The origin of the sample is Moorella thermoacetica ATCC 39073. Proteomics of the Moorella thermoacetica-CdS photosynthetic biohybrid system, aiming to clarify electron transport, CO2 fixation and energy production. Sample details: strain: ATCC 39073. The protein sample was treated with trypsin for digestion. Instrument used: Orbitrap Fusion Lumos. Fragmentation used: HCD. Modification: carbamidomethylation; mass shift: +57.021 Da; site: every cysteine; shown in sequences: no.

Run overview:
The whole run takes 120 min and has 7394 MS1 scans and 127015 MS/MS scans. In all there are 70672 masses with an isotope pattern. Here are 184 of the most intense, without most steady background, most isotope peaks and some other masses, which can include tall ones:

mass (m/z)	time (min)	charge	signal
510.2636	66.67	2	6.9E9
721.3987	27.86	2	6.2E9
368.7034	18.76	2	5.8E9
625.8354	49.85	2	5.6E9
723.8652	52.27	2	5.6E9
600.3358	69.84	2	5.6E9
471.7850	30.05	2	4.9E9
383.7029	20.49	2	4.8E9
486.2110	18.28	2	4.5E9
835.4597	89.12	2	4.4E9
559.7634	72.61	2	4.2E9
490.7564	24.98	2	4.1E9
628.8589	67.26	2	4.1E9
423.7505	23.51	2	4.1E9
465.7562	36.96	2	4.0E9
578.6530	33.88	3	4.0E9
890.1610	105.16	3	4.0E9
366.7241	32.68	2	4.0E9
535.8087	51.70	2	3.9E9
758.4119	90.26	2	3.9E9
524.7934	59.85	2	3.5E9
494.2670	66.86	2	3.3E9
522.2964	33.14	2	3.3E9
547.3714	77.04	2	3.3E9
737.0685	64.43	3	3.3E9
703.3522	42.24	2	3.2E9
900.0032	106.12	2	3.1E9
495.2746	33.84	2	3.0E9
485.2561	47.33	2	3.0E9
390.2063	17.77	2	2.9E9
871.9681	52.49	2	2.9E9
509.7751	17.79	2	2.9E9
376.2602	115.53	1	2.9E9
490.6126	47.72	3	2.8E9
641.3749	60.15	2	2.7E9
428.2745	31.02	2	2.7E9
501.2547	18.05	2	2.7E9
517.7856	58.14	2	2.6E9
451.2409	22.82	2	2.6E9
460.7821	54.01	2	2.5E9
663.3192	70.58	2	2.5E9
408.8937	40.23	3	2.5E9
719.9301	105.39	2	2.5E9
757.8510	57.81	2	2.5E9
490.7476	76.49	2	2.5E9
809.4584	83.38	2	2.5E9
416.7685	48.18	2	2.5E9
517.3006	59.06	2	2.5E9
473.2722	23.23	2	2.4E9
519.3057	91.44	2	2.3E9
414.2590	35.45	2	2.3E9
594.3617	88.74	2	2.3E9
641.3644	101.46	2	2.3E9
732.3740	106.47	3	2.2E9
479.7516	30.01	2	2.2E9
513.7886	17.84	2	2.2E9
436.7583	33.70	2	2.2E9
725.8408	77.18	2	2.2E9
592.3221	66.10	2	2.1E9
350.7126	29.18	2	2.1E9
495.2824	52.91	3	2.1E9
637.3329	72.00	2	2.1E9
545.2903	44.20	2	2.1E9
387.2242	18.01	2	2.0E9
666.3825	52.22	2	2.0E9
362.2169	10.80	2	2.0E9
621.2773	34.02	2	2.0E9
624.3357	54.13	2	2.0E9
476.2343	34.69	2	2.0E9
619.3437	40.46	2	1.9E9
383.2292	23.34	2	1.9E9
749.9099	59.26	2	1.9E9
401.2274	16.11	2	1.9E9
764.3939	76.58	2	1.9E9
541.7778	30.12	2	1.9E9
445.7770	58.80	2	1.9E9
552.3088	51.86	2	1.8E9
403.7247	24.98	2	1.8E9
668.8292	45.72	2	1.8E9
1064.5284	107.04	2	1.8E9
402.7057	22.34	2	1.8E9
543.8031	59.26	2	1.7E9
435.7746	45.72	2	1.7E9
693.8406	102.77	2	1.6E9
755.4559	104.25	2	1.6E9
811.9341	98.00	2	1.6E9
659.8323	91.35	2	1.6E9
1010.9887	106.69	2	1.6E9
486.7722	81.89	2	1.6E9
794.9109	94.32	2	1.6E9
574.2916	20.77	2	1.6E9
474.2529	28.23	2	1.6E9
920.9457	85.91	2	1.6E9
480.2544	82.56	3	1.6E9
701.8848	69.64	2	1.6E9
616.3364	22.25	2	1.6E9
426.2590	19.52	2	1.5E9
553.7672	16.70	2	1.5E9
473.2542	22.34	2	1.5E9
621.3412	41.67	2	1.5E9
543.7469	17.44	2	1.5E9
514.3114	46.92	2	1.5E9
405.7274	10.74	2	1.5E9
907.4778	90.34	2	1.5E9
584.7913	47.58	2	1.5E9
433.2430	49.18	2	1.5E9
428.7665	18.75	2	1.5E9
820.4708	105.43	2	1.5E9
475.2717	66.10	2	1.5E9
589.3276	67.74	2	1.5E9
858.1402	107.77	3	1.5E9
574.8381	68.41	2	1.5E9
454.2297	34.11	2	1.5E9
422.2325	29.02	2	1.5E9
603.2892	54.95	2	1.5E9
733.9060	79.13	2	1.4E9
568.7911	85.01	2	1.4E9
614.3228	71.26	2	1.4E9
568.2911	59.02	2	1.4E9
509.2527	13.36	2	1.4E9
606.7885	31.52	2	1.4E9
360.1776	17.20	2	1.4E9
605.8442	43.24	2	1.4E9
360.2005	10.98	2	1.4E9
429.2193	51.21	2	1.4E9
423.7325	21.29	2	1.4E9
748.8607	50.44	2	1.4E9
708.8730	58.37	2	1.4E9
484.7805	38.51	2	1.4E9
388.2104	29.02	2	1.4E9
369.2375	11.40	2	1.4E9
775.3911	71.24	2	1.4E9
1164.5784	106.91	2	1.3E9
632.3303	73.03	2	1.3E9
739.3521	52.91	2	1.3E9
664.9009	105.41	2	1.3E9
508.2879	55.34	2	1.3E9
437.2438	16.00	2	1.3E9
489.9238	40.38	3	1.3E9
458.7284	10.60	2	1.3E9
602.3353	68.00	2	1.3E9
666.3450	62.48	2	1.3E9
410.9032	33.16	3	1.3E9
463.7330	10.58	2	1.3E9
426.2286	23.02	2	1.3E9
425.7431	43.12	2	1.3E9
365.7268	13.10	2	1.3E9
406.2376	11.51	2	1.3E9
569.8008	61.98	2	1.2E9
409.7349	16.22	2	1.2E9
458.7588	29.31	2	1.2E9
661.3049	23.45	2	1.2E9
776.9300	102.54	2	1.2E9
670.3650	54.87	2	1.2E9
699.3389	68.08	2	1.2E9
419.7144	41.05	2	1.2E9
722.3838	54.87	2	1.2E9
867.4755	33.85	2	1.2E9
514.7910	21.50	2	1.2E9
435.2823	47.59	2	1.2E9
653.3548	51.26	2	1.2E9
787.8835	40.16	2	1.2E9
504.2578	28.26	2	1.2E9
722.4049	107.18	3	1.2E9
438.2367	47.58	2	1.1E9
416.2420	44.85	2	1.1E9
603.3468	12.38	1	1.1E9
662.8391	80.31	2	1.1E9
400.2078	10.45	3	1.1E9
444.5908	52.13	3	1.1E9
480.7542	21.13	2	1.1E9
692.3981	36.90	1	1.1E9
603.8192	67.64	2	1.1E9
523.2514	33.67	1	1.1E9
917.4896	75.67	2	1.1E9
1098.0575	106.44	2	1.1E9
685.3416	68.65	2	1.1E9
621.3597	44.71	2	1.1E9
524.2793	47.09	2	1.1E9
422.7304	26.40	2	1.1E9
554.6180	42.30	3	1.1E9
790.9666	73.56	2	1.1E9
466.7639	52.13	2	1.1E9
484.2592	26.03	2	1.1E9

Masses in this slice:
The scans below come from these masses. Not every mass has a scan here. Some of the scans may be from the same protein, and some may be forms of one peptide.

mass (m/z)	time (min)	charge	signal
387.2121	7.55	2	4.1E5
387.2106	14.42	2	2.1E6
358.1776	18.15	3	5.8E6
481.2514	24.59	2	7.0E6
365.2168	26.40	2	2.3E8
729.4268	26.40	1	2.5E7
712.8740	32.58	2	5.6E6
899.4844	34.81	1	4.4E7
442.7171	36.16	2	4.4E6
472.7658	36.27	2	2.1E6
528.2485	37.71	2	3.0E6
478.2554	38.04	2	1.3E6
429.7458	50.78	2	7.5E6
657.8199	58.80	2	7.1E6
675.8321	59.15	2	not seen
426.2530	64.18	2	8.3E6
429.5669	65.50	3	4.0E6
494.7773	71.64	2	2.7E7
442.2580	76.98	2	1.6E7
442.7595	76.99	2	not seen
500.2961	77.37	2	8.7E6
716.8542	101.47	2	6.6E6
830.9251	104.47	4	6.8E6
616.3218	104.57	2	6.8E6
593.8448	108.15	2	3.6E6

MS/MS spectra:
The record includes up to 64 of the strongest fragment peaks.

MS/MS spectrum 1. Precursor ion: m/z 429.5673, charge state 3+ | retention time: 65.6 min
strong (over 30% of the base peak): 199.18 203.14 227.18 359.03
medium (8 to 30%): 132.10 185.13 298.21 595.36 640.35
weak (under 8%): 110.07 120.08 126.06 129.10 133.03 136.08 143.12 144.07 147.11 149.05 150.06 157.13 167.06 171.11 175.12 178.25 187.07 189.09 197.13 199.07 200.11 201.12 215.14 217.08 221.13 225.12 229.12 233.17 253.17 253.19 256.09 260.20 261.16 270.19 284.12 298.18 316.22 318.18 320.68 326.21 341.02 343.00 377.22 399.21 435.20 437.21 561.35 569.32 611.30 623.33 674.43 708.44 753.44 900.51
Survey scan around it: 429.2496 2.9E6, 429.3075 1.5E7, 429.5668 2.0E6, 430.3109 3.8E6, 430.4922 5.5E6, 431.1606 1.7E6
Matched peaks:
m/z 640.35: y(6)
m/z 569.32: y(5)
m/z 120.08: immonium F
m/z 753.44: y(7)
m/z 189.09: a(2)
m/z 175.12: y(1)
m/z 256.09: b(3)-H2O
m/z 199.07: b(2)-H2O
m/z 110.07: immonium H
m/z 399.21: y(3)
m/z 900.51: y(8)
m/z 377.22: y(7)++
m/z 320.68: y(6)++
m/z 217.08: b(2)
m/z 200.11: y(3)++
Interpretation: DTGLFLAGLHSR, probability 0.90
From: Chromosome segregation ATPases-like protein (Moth_0490, Q2RL69)

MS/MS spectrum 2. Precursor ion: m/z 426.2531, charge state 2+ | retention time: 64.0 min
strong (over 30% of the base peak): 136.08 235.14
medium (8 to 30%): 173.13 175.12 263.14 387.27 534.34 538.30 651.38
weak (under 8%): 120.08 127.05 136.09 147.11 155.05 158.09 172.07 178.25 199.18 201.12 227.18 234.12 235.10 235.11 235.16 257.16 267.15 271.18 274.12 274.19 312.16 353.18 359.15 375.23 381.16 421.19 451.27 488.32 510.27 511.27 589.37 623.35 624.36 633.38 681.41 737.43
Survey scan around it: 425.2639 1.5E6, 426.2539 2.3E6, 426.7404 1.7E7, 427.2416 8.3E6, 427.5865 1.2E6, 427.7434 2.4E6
Matched peaks:
m/z 136.08: immonium Y
m/z 651.38: y(5)
m/z 173.13: a(2)
m/z 538.30: y(4)
m/z 175.12: y(1)
m/z 201.12: b(2)
m/z 199.18: internal LI-CO
m/z 451.27: y(3)
m/z 271.18: y(2)-NH3
m/z 158.09: y(1)-NH3
m/z 633.38: y(5)-H2O
m/z 227.18: internal LI
Interpretation: SLISYLR, probability 0.98
From: Chromosome segregation ATPases-like protein (Moth_0490, Q2RL69)

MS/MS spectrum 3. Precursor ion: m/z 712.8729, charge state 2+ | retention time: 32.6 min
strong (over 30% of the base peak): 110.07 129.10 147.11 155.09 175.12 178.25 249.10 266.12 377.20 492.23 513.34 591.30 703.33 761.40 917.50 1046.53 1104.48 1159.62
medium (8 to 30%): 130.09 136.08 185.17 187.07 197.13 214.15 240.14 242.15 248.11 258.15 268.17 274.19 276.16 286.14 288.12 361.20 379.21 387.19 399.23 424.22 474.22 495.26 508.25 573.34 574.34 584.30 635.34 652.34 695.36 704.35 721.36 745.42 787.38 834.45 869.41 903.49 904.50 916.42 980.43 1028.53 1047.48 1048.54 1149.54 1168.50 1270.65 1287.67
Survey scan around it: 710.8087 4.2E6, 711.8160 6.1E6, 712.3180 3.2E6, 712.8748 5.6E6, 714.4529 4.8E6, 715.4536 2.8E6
Matched peaks:
m/z 110.07: immonium H
m/z 266.12: b(2)
m/z 1159.62: y(11)
m/z 761.40: y(7)
m/z 129.10: y(1)-H2O
m/z 249.10: b(2)-NH3
m/z 147.11: y(1)
m/z 492.23: y(4)
m/z 1046.53: y(10)
m/z 917.50: y(9)
m/z 377.20: y(3)
m/z 591.30: y(5)
m/z 361.20: b(3)-H2O
m/z 721.36: b(7)
m/z 258.15: y(2)-H2O
m/z 834.45: b(8)
m/z 704.35: precursor-NH3++
m/z 130.09: y(1)-NH3
m/z 379.21: b(3)
m/z 286.14: internal EGV
m/z 508.25: b(4)
m/z 474.22: y(4)-H2O
m/z 187.07: internal EG
m/z 214.15: internal QI-CO
m/z 1048.54: b(10)
m/z 635.34: y(12)-H2O++
m/z 1028.53: y(10)-H2O
m/z 276.16: y(2)
m/z 1270.65: y(12)-NH3
m/z 242.15: internal QI
m/z 248.11: b(2)-H2O
Interpretation: HQIEGVGLVDTEK, probability 0.99
From: Chromosome segregation ATPases-like protein (Moth_0490, Q2RL69)

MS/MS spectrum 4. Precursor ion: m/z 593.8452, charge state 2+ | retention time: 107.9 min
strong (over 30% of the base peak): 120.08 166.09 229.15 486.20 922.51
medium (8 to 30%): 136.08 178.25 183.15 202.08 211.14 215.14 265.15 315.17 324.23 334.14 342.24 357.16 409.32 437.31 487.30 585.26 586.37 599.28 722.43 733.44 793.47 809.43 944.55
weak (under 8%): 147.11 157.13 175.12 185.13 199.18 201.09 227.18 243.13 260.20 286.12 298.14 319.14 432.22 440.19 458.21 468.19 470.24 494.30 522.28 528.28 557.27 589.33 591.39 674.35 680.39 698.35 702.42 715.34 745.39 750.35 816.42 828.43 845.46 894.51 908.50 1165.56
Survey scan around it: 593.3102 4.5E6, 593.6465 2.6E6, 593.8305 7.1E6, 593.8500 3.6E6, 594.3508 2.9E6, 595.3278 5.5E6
Matched peaks: -
Interpretation: unidentified

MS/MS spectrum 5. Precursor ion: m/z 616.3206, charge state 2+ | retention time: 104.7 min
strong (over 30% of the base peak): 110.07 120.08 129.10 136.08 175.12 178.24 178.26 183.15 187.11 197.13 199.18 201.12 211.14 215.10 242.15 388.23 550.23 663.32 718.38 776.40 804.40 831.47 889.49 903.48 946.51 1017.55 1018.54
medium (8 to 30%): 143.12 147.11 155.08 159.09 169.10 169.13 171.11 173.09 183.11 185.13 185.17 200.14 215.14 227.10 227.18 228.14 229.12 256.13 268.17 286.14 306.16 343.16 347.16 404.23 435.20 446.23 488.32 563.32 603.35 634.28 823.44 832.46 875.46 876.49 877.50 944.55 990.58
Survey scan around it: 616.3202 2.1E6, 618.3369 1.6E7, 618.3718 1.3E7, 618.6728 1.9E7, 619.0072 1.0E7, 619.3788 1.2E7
Matched peaks:
m/z 187.11: a(2)
m/z 946.51: y(8)
m/z 175.12: y(1)
m/z 776.40: y(6)
m/z 1017.55: y(9)
m/z 663.32: y(5)
m/z 215.10: b(2)
m/z 242.15: internal AGL
m/z 550.23: y(4)
m/z 889.49: y(7)
m/z 343.16: b(4)
m/z 435.20: y(3)
m/z 306.16: y(2)
m/z 228.14: internal VAG
m/z 286.14: b(3)
Interpretation: DVAGLLLDEMR, probability 0.99
From: UPF0758 protein Moth_0536 (Moth_0536, Q2RL23)

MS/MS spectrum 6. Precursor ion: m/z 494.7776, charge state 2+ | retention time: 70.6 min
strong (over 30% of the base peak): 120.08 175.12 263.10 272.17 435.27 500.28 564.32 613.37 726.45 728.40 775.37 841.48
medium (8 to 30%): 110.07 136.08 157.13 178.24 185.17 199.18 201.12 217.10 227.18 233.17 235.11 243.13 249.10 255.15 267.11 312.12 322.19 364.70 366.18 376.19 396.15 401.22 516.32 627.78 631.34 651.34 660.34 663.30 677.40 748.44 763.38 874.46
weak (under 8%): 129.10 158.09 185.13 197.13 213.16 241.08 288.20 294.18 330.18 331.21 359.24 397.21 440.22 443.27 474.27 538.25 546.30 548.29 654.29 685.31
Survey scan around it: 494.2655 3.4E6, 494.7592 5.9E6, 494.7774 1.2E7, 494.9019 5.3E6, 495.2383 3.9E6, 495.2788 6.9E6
Matched peaks:
m/z 500.28: y(4)
m/z 613.37: y(5)
m/z 272.17: y(2)
m/z 726.45: y(6)
m/z 263.10: b(2)
m/z 120.08: immonium F
m/z 175.12: y(1)
m/z 841.48: y(7)
m/z 235.11: a(2)
m/z 376.19: b(3)
m/z 185.17: internal LV-CO
m/z 199.18: internal LL-CO
m/z 401.22: y(3)
m/z 255.15: y(2)-NH3
m/z 227.18: internal LL
m/z 158.09: y(1)-NH3
m/z 213.16: internal LV
Interpretation: FDLLVEPR, probability 0.99
From: Chromosome segregation ATPases-like protein (Moth_0490, Q2RL69)

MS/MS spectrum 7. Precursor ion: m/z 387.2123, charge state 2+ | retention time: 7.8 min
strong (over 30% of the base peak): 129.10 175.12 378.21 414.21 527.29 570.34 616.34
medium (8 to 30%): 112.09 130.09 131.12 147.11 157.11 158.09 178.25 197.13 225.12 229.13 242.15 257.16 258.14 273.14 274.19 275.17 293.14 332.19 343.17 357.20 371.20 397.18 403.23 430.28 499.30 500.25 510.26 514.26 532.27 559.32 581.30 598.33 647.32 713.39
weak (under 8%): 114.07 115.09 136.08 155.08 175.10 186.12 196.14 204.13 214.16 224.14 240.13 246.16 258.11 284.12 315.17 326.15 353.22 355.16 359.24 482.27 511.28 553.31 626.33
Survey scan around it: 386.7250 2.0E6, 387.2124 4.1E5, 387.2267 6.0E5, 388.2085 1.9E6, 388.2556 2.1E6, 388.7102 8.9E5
Matched peaks:
m/z 378.21: precursor-H2O++
m/z 129.10: y(1)-H2O
m/z 147.11: y(1)
m/z 242.15: b(2)
m/z 403.23: y(4)
m/z 225.12: b(2)-NH3
m/z 258.14: y(2)-NH3
m/z 532.27: y(5)
m/z 130.09: y(1)-NH3
m/z 257.16: y(2)-H2O
m/z 275.17: y(2)
m/z 332.19: y(3)
m/z 514.26: y(5)-H2O
m/z 214.16: a(2)
m/z 224.14: b(2)-H2O
Interpretation: QLEAGQK, probability 0.99
From: Chromosome segregation ATPases-like protein (Moth_0490, Q2RL69)
Further peaks fit a co-eluting peptide: RGEAIAR, 2+, precursor 386.72. Ions: y(1) 175.12, y(2) 246.16, b(3) 343.17, y(3) 359.24, b(4) 414.21, y(4) 430.28, b(5) 527.29, y(5) 559.32, b(6) 598.33, y(6) 616.34

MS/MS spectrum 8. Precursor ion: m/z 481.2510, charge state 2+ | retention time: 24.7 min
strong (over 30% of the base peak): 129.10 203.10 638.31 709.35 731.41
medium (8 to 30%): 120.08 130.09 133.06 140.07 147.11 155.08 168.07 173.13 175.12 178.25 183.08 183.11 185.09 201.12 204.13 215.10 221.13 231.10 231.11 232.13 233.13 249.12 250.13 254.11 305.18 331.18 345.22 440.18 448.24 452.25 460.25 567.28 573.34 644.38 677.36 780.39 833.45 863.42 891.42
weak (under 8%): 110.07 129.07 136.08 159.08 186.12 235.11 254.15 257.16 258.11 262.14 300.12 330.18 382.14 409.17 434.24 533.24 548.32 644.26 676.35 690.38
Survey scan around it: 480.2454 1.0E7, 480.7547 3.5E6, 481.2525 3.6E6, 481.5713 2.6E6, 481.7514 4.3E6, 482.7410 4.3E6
Matched peaks:
m/z 731.41: y(7)
m/z 203.10: a(2)
m/z 175.12: y(1)
m/z 345.22: y(3)
m/z 460.25: y(4)
m/z 573.34: y(5)
m/z 644.38: y(6)
m/z 231.10: b(2)
m/z 300.12: b(3)-H2O
Interpretation: TESALDVAR, probability 0.99
From: UPF0758 protein Moth_0536 (Moth_0536, Q2RL23)

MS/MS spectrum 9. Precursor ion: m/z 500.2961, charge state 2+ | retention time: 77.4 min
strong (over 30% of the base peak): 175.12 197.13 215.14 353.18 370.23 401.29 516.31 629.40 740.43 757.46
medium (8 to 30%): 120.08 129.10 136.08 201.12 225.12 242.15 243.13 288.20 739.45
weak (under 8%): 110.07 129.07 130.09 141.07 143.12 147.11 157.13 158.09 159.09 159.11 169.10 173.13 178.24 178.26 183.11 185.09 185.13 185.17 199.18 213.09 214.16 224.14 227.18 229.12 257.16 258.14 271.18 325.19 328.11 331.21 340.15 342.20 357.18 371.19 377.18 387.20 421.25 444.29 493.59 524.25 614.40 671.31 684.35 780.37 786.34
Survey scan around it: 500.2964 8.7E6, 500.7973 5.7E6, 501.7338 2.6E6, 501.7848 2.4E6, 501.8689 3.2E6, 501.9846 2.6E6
Matched peaks:
m/z 629.40: y(5)
m/z 516.31: y(4)
m/z 757.46: y(6)
m/z 215.14: a(2)
m/z 353.18: b(3)-H2O
m/z 175.12: y(1)
m/z 401.29: y(3)
m/z 740.43: y(6)-NH3
m/z 370.23: y(6)-H2O++
m/z 288.20: y(2)
m/z 225.12: b(2)-H2O
m/z 242.15: internal LQ
m/z 201.12: internal LD-CO
m/z 739.45: y(6)-H2O
m/z 243.13: b(2)
m/z 229.12: internal LD
m/z 199.18: internal LL-CO
m/z 271.18: y(2)-NH3
m/z 371.19: b(3)
m/z 357.18: internal QLD
m/z 158.09: y(1)-NH3
m/z 214.16: internal LQ-CO
m/z 227.18: internal LL
m/z 342.20: internal LDL
Interpretation: ELQLDLLR, probability 0.99
From: Chromosome segregation ATPases-like protein (Moth_0490, Q2RL69)

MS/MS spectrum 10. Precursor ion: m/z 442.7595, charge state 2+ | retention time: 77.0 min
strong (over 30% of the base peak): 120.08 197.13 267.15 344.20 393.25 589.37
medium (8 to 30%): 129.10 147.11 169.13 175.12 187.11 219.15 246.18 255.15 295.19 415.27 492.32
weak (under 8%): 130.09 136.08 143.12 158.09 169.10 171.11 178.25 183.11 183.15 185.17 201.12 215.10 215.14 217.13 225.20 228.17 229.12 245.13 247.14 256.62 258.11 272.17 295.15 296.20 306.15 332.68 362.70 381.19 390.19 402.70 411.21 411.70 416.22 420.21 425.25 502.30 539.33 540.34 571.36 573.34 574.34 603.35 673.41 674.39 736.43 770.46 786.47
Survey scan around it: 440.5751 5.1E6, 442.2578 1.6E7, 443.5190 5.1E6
Matched peaks:
m/z 120.08: immonium F
m/z 267.15: a(2)
m/z 589.37: y(5)
m/z 344.20: internal FPV
m/z 197.13: internal PV
m/z 393.25: y(3)
m/z 169.13: internal PV-CO
m/z 295.19: y(5)++
m/z 147.11: y(1)
m/z 246.18: y(2)
m/z 492.32: y(4)
m/z 129.10: y(1)-H2O
m/z 219.15: internal VF-CO
m/z 130.09: y(1)-NH3
m/z 295.15: b(2)
m/z 247.14: internal VF
m/z 245.13: internal FP
m/z 217.13: internal FP-CO
m/z 228.17: y(2)-H2O
Interpretation: FFPVFVK via the M+1 peak, probability 0.99
From: Chromosome segregation ATPases-like protein (Moth_0490, Q2RL69)

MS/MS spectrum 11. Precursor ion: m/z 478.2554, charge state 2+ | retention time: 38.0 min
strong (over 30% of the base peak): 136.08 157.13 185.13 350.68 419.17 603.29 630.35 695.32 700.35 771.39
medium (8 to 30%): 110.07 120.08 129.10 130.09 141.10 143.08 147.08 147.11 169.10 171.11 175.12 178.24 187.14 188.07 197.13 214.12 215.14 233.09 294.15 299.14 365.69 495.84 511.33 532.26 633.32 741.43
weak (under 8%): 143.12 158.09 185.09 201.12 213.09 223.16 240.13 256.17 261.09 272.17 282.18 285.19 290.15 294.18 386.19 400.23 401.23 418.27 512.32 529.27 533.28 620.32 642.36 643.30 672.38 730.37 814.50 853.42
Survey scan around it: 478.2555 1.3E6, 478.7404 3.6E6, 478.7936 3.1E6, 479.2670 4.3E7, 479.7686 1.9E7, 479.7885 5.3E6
Matched peaks:
m/z 700.35: y(6)
m/z 350.68: y(6)++
m/z 157.13: a(2)
m/z 185.13: b(2)
m/z 603.29: y(5)
m/z 771.39: y(7)
m/z 175.12: y(1)
m/z 256.17: b(3)
m/z 240.13: internal AAP
m/z 158.09: y(1)-NH3
m/z 386.19: y(7)++
Interpretation: LAAPPPSM[+15.9949]R, probability 0.55
From: Putative Se/S carrier protein-like domain-containing protein (Maut_01710, A0A5D3I584, Neomoorella thermoacetica), if the peptide is right

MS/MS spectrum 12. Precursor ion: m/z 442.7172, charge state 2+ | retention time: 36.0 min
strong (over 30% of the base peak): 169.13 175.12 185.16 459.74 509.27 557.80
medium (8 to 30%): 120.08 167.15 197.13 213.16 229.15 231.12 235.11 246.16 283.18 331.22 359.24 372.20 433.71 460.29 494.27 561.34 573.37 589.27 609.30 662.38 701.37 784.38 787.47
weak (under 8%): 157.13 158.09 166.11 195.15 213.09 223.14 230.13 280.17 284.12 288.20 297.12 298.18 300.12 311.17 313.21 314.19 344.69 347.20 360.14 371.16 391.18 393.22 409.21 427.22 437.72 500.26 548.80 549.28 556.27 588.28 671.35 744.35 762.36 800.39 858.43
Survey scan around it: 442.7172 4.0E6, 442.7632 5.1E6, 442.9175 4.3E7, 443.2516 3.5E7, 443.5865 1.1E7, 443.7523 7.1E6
Matched peaks:
m/z 175.12: y(1)
m/z 609.30: y(5)
m/z 433.71: precursor-H2O++
m/z 246.16: y(2)
m/z 120.08: immonium F
m/z 494.27: y(4)
m/z 393.22: y(3)
m/z 158.09: y(1)-NH3
Interpretation: QFDTFAR, probability 0.90
From: Chromosome segregation ATPases-like protein (Moth_0490, Q2RL69)

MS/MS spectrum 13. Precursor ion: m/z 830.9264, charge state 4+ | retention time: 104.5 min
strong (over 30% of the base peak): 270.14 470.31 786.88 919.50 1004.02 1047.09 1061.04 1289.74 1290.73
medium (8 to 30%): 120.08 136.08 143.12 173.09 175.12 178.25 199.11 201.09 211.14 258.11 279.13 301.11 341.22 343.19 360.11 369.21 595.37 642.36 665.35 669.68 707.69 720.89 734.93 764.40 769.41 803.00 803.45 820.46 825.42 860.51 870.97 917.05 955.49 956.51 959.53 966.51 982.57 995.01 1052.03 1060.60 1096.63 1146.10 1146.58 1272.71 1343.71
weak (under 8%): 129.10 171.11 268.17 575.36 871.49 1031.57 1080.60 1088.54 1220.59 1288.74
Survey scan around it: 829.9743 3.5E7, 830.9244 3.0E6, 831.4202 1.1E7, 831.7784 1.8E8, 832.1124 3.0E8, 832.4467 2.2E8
Matched peaks:
m/z 175.12: y(1)
m/z 734.93: y(13)++
m/z 870.97: y(16)++
m/z 1343.71: y(25)++
m/z 136.08: immonium Y
m/z 1272.71: y(11)
m/z 595.37: y(5)
m/z 820.46: y(15)++
m/z 1220.59: b(12)
m/z 1031.57: y(9)
Interpretation: YLGTAQEGSLAEEMVTGNPVIQAHIDHLLGR via the M+1 peak, probability 0.90
From: Chromosome segregation ATPases-like protein (Moth_0490, Q2RL69)

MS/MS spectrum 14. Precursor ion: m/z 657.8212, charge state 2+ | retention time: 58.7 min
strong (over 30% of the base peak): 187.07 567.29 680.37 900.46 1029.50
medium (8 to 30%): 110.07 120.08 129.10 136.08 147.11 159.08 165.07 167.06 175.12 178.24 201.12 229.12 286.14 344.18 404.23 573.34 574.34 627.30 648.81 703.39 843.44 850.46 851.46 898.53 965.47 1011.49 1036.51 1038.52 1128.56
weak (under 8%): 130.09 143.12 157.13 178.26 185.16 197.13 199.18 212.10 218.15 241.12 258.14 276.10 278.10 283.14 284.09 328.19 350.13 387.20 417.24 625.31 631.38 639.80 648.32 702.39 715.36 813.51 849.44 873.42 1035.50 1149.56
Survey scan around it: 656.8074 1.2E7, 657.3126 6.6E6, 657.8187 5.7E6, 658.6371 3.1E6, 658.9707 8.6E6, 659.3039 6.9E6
Matched peaks:
m/z 900.46: y(7)
m/z 1029.50: y(8)
m/z 187.07: b(2)
m/z 567.29: y(4)
m/z 680.37: y(5)
m/z 175.12: y(1)
m/z 286.14: b(3)
m/z 843.44: y(6)
m/z 201.12: internal VE-CO
m/z 229.12: internal VE
m/z 159.08: a(2)
m/z 136.08: immonium Y
m/z 404.23: y(3)
m/z 1128.56: y(9)
m/z 1011.49: y(8)-H2O
m/z 350.13: internal EGY
m/z 387.20: y(3)-NH3
m/z 258.14: a(3)
Interpretation: DAVEGYLYTQR, probability 0.99
From: Chromosome segregation ATPases-like protein (Moth_0490, Q2RL69)

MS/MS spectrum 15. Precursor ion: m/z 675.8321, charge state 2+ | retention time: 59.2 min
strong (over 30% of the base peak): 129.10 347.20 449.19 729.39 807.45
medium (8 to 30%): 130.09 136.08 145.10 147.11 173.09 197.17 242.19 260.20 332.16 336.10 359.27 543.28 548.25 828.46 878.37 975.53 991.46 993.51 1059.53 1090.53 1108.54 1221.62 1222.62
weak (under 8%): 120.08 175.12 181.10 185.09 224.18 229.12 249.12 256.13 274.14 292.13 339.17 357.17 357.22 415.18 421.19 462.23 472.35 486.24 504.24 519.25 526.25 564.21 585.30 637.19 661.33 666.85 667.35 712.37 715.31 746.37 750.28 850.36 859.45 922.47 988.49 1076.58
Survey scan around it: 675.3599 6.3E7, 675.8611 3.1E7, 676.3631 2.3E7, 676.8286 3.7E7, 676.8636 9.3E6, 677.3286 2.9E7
Matched peaks:
m/z 136.08: immonium Y
m/z 1059.53: y(9)
m/z 175.12: y(1)
m/z 486.24: y(8)-NH3++
m/z 292.13: b(2)
m/z 859.45: y(7)
m/z 988.49: y(8)
m/z 746.37: y(6)
Interpretation: YQAELEALEER, probability 0.90
From: Chromosome segregation ATPases-like protein (Moth_0490, Q2RL69)

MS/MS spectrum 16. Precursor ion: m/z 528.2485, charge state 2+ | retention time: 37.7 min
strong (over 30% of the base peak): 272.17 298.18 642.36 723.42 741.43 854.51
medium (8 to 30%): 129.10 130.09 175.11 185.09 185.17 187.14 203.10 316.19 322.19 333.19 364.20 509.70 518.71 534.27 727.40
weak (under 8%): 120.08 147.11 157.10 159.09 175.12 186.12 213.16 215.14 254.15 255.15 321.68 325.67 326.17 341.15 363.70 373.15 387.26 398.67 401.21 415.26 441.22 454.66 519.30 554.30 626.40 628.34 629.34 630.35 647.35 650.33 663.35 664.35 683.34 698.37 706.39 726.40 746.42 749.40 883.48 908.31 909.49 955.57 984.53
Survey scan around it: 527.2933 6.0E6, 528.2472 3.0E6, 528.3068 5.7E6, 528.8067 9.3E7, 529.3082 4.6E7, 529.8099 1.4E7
Matched peaks:
m/z 441.22: y(3)
m/z 554.30: y(4)
m/z 120.08: immonium F
m/z 175.12: y(1)
m/z 373.15: b(3)
m/z 683.34: y(5)
Interpretation: [-17.0265]-QNFEIHER, probability 0.90
From: Chromosome segregation ATPases-like protein (Moth_0490, Q2RL69)
Further peaks fit a co-eluting peptide: GKPGGTVTHVIPDFR, 3+, precursor 527.62. Ions: b(2) 186.12, y(2) 322.19, y(4) 534.27, y(5) 647.35, y(6) 746.42, y(7) 883.48, y(8) 984.53

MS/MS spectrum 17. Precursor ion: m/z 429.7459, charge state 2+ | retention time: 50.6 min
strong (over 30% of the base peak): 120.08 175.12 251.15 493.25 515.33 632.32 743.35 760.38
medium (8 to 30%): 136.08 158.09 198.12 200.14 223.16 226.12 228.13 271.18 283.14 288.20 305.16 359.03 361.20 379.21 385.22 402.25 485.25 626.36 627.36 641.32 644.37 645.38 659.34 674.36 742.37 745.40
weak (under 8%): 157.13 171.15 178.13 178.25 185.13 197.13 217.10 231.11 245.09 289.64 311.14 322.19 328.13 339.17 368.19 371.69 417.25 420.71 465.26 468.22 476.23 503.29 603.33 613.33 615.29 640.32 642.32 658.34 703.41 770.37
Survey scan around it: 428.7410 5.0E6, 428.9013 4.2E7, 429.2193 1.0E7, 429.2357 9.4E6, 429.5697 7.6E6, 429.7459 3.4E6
Matched peaks:
m/z 175.12: y(1)
m/z 674.36: y(5)
m/z 745.40: y(6)
m/z 158.09: y(1)-NH3
m/z 603.33: y(4)
m/z 185.13: b(2)
m/z 157.13: a(2)
m/z 417.25: y(3)
Interpretation: LAAWLER, probability 0.90
From: Chromosome segregation ATPases-like protein (Moth_0490, Q2RL69)

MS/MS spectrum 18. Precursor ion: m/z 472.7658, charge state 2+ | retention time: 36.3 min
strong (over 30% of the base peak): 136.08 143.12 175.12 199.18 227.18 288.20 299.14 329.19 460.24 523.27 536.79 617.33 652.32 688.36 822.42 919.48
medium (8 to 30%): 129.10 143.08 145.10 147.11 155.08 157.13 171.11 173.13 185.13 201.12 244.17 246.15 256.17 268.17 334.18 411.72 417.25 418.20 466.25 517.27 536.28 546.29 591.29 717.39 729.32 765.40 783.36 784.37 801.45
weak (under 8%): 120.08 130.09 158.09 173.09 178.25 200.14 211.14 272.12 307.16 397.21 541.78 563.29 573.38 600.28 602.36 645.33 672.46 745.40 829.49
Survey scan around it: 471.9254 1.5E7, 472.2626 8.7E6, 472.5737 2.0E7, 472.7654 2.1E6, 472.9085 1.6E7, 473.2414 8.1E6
Matched peaks:
m/z 688.36: y(6)
m/z 617.33: y(5)
m/z 175.12: y(1)
m/z 801.45: y(7)
m/z 143.08: b(2)
m/z 256.17: b(3)
m/z 546.29: y(4)
m/z 417.25: y(3)
m/z 272.12: internal AAE
m/z 158.09: y(1)-NH3
Interpretation: AALAAELER via the M+1 peak, probability 0.99
From: Chromosome segregation ATPases-like protein (Moth_0490, Q2RL69)

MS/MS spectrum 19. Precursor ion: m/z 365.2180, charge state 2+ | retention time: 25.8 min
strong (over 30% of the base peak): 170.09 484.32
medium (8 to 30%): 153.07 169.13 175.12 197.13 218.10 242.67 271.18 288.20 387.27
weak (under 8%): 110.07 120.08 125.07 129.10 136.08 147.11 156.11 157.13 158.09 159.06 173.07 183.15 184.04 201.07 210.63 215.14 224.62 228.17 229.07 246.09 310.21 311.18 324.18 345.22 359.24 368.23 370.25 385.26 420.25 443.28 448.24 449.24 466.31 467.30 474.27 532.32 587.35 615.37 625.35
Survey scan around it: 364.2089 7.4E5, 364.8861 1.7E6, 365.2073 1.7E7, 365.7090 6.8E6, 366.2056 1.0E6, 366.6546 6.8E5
Matched peaks:
m/z 175.12: y(1)
m/z 288.20: y(2)
m/z 271.18: y(2)-NH3
m/z 474.27: y(4)
m/z 587.35: y(5)
m/z 125.07: b(2)-H2O
m/z 158.09: y(1)-NH3
m/z 228.17: a(3)
m/z 359.24: y(3)
Interpretation: AALDAIR, probability 0.90
From: D-3-phosphoglycerate dehydrogenase (Moth_0020, Q2RMH9)
Further peaks fit a co-eluting peptide: RPGHIFPLR, 3+, precursor 364.89. Ions: b(3) 311.18, y(3) 385.26, b(4) 448.24, y(4) 532.32

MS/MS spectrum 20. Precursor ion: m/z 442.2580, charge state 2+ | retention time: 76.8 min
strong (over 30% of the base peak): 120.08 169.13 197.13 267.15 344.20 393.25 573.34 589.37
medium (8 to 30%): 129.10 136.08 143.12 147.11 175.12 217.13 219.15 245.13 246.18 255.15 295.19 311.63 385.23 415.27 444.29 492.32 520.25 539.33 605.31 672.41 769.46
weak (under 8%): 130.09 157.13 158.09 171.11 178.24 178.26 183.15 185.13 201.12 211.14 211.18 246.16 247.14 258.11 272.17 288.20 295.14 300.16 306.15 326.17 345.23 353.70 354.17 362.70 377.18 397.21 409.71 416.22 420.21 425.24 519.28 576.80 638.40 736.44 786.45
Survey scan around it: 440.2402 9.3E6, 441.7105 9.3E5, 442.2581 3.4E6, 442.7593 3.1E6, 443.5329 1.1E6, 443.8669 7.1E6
Matched peaks:
m/z 120.08: immonium F
m/z 589.37: y(5)
m/z 267.15: a(2)
m/z 344.20: internal FPV
m/z 197.13: internal PV
m/z 169.13: internal PV-CO
m/z 393.25: y(3)
m/z 295.19: y(5)++
m/z 147.11: y(1)
m/z 492.32: y(4)
m/z 246.18: y(2)
m/z 245.13: internal FP
m/z 217.13: internal FP-CO
m/z 129.10: y(1)-H2O
m/z 219.15: internal VF-CO
m/z 130.09: y(1)-NH3
m/z 295.14: b(2)
m/z 247.14: internal VF
m/z 736.44: y(6)
Interpretation: FFPVFVK, probability 0.99
From: Chromosome segregation ATPases-like protein (Moth_0490, Q2RL69)

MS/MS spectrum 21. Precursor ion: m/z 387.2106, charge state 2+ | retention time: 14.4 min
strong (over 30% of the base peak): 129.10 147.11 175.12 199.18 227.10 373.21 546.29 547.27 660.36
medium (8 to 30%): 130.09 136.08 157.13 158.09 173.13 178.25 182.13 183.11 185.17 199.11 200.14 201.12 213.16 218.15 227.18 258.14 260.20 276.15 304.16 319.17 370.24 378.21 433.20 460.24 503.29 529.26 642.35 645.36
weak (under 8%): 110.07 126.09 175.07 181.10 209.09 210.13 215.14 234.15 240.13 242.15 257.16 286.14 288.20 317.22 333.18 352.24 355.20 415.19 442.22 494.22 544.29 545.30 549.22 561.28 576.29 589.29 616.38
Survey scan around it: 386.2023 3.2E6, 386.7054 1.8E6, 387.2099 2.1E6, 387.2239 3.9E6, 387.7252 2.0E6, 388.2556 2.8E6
Matched peaks:
m/z 147.11: y(1)
m/z 129.10: y(1)-H2O
m/z 130.09: y(1)-NH3
m/z 378.21: precursor-H2O++
m/z 258.14: y(2)-NH3
m/z 645.36: y(6)
m/z 242.15: b(2)
m/z 257.16: y(2)-H2O
m/z 442.22: b(4)
Interpretation: QLEAGQK, probability 0.90
From: Chromosome segregation ATPases-like protein (Moth_0490, Q2RL69)

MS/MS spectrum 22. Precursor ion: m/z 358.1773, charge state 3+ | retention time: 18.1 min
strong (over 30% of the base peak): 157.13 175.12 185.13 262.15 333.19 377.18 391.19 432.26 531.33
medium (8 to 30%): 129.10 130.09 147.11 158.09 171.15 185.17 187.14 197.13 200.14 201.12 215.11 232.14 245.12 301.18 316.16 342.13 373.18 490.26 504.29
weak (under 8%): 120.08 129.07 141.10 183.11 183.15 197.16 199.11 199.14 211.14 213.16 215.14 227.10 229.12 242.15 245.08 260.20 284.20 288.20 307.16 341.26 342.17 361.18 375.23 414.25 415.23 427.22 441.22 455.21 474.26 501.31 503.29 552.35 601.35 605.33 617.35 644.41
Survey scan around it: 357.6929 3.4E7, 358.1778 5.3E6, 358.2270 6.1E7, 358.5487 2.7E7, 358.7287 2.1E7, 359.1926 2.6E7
Matched peaks:
m/z 175.12: y(1)
m/z 158.09: y(1)-NH3
m/z 215.11: a(2)
m/z 441.22: y(3)
m/z 120.08: immonium F
m/z 342.17: y(5)++
Interpretation: QNFEIHER, probability 0.80
From: Chromosome segregation ATPases-like protein (Moth_0490, Q2RL69), if the peptide is right
Further peaks fit a co-eluting peptide: ALVVTGR, 2+, precursor 358.23. Ions: b(2) 185.13, y(2) 232.14, b(3) 284.20, y(3) 333.19, y(4) 432.26, y(5) 531.33, y(6) 644.41

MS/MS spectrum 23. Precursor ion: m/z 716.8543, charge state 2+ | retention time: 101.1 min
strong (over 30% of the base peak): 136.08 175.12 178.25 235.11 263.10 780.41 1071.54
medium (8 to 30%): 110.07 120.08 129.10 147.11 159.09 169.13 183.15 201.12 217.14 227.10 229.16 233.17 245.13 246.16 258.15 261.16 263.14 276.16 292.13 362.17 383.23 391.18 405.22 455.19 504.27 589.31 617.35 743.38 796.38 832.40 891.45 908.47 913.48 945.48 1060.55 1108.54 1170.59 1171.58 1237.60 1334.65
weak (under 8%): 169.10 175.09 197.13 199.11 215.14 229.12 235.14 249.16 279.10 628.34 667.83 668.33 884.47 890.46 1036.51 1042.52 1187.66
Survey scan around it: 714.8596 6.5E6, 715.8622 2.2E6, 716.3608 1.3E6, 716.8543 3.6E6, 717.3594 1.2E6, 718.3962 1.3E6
Matched peaks:
m/z 235.11: a(2)
m/z 263.10: b(2)
m/z 1071.54: y(8)
m/z 136.08: immonium Y
m/z 780.41: y(6)
m/z 120.08: immonium F
m/z 504.27: y(4)
m/z 1170.59: y(9)
m/z 391.18: y(3)
m/z 908.47: y(7)
m/z 617.35: y(5)
m/z 292.13: internal YQ
m/z 362.17: b(3)
m/z 891.45: y(7)-NH3
m/z 201.12: internal LD-CO
m/z 258.15: y(2)-H2O
m/z 276.16: y(2)
m/z 455.19: internal YQY
m/z 147.11: y(1)
m/z 129.10: y(1)-H2O
m/z 263.14: internal VY
m/z 405.22: internal QYI
m/z 229.12: internal LD
m/z 1042.52: b(8)
m/z 890.46: y(7)-H2O
m/z 235.14: internal VY-CO
Interpretation: DFVYQYILDEK, probability 0.99
From: Chromosome segregation ATPases-like protein (Moth_0490, Q2RL69)

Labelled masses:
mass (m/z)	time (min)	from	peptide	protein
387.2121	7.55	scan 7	QLEAGQK	Chromosome segregation ATPases-like protein (Q2RL69)
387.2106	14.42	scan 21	QLEAGQK	Chromosome segregation ATPases-like protein (Q2RL69)
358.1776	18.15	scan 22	QNFEIHER (uncertain)	Chromosome segregation ATPases-like protein (Q2RL69), if the peptide is right
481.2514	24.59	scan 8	TESALDVAR	Moth_0536
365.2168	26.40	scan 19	AALDAIR	D-3-phosphoglycerate dehydrogenase (Q2RMH9)
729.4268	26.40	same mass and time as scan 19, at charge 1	AALDAIR	D-3-phosphoglycerate dehydrogenase (Q2RMH9)
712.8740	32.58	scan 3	HQIEGVGLVDTEK	Chromosome segregation ATPases-like protein (Q2RL69)
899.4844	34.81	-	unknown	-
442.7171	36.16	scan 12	QFDTFAR	Chromosome segregation ATPases-like protein (Q2RL69)
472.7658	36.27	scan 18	AALAAELER via the M+1 peak	Chromosome segregation ATPases-like protein (Q2RL69)
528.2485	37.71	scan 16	[-17.0265]-QNFEIHER	Chromosome segregation ATPases-like protein (Q2RL69)
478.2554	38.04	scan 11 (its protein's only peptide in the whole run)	LAAPPPSM[+15.9949]R (uncertain)	Putative Se/S carrier protein-like domain-containing protein (A0A5D3I584), if the peptide is right (rests on one peptide)
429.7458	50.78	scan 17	LAAWLER	Chromosome segregation ATPases-like protein (Q2RL69)
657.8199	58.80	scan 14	DAVEGYLYTQR	Chromosome segregation ATPases-like protein (Q2RL69)
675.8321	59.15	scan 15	YQAELEALEER	Chromosome segregation ATPases-like protein (Q2RL69)
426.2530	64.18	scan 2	SLISYLR	Chromosome segregation ATPases-like protein (Q2RL69)
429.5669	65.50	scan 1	DTGLFLAGLHSR	Chromosome segregation ATPases-like protein (Q2RL69)
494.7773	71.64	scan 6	FDLLVEPR	Chromosome segregation ATPases-like protein (Q2RL69)
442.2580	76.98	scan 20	FFPVFVK	Chromosome segregation ATPases-like protein (Q2RL69)
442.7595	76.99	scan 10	FFPVFVK via the M+1 peak	Chromosome segregation ATPases-like protein (Q2RL69)
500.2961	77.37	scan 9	ELQLDLLR	Chromosome segregation ATPases-like protein (Q2RL69)
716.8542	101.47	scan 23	DFVYQYILDEK	Chromosome segregation ATPases-like protein (Q2RL69)
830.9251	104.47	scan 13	YLGTAQEGSLAEEMVTGNPVIQAHIDHLLGR via the M+1 peak	Chromosome segregation ATPases-like protein (Q2RL69)
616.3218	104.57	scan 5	DVAGLLLDEMR	Moth_0536
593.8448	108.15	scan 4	unknown	-

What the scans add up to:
- Scans 1, 2, 3, 6, 7, 9, 10, 12, 13, 14, 15, 16, 17, 18, 20, 21 and 23: 15 peptides of Chromosome segregation ATPases-like protein (Moth_0490, Q2RL69). These scans cover residues 67-73, 185-191, 203-240, 250-256, 308-314, 418-429, 502-520, 536-548, 552-582, 657-663 and 692-700 of its 1207 residues. Scan 22 may belong here too.
- Scans 5 and 8: 2 peptides of UPF0758 protein Moth_0536 (Moth_0536, Q2RL23). These scans cover residues 46-54 and 113-123 of its 229 residues.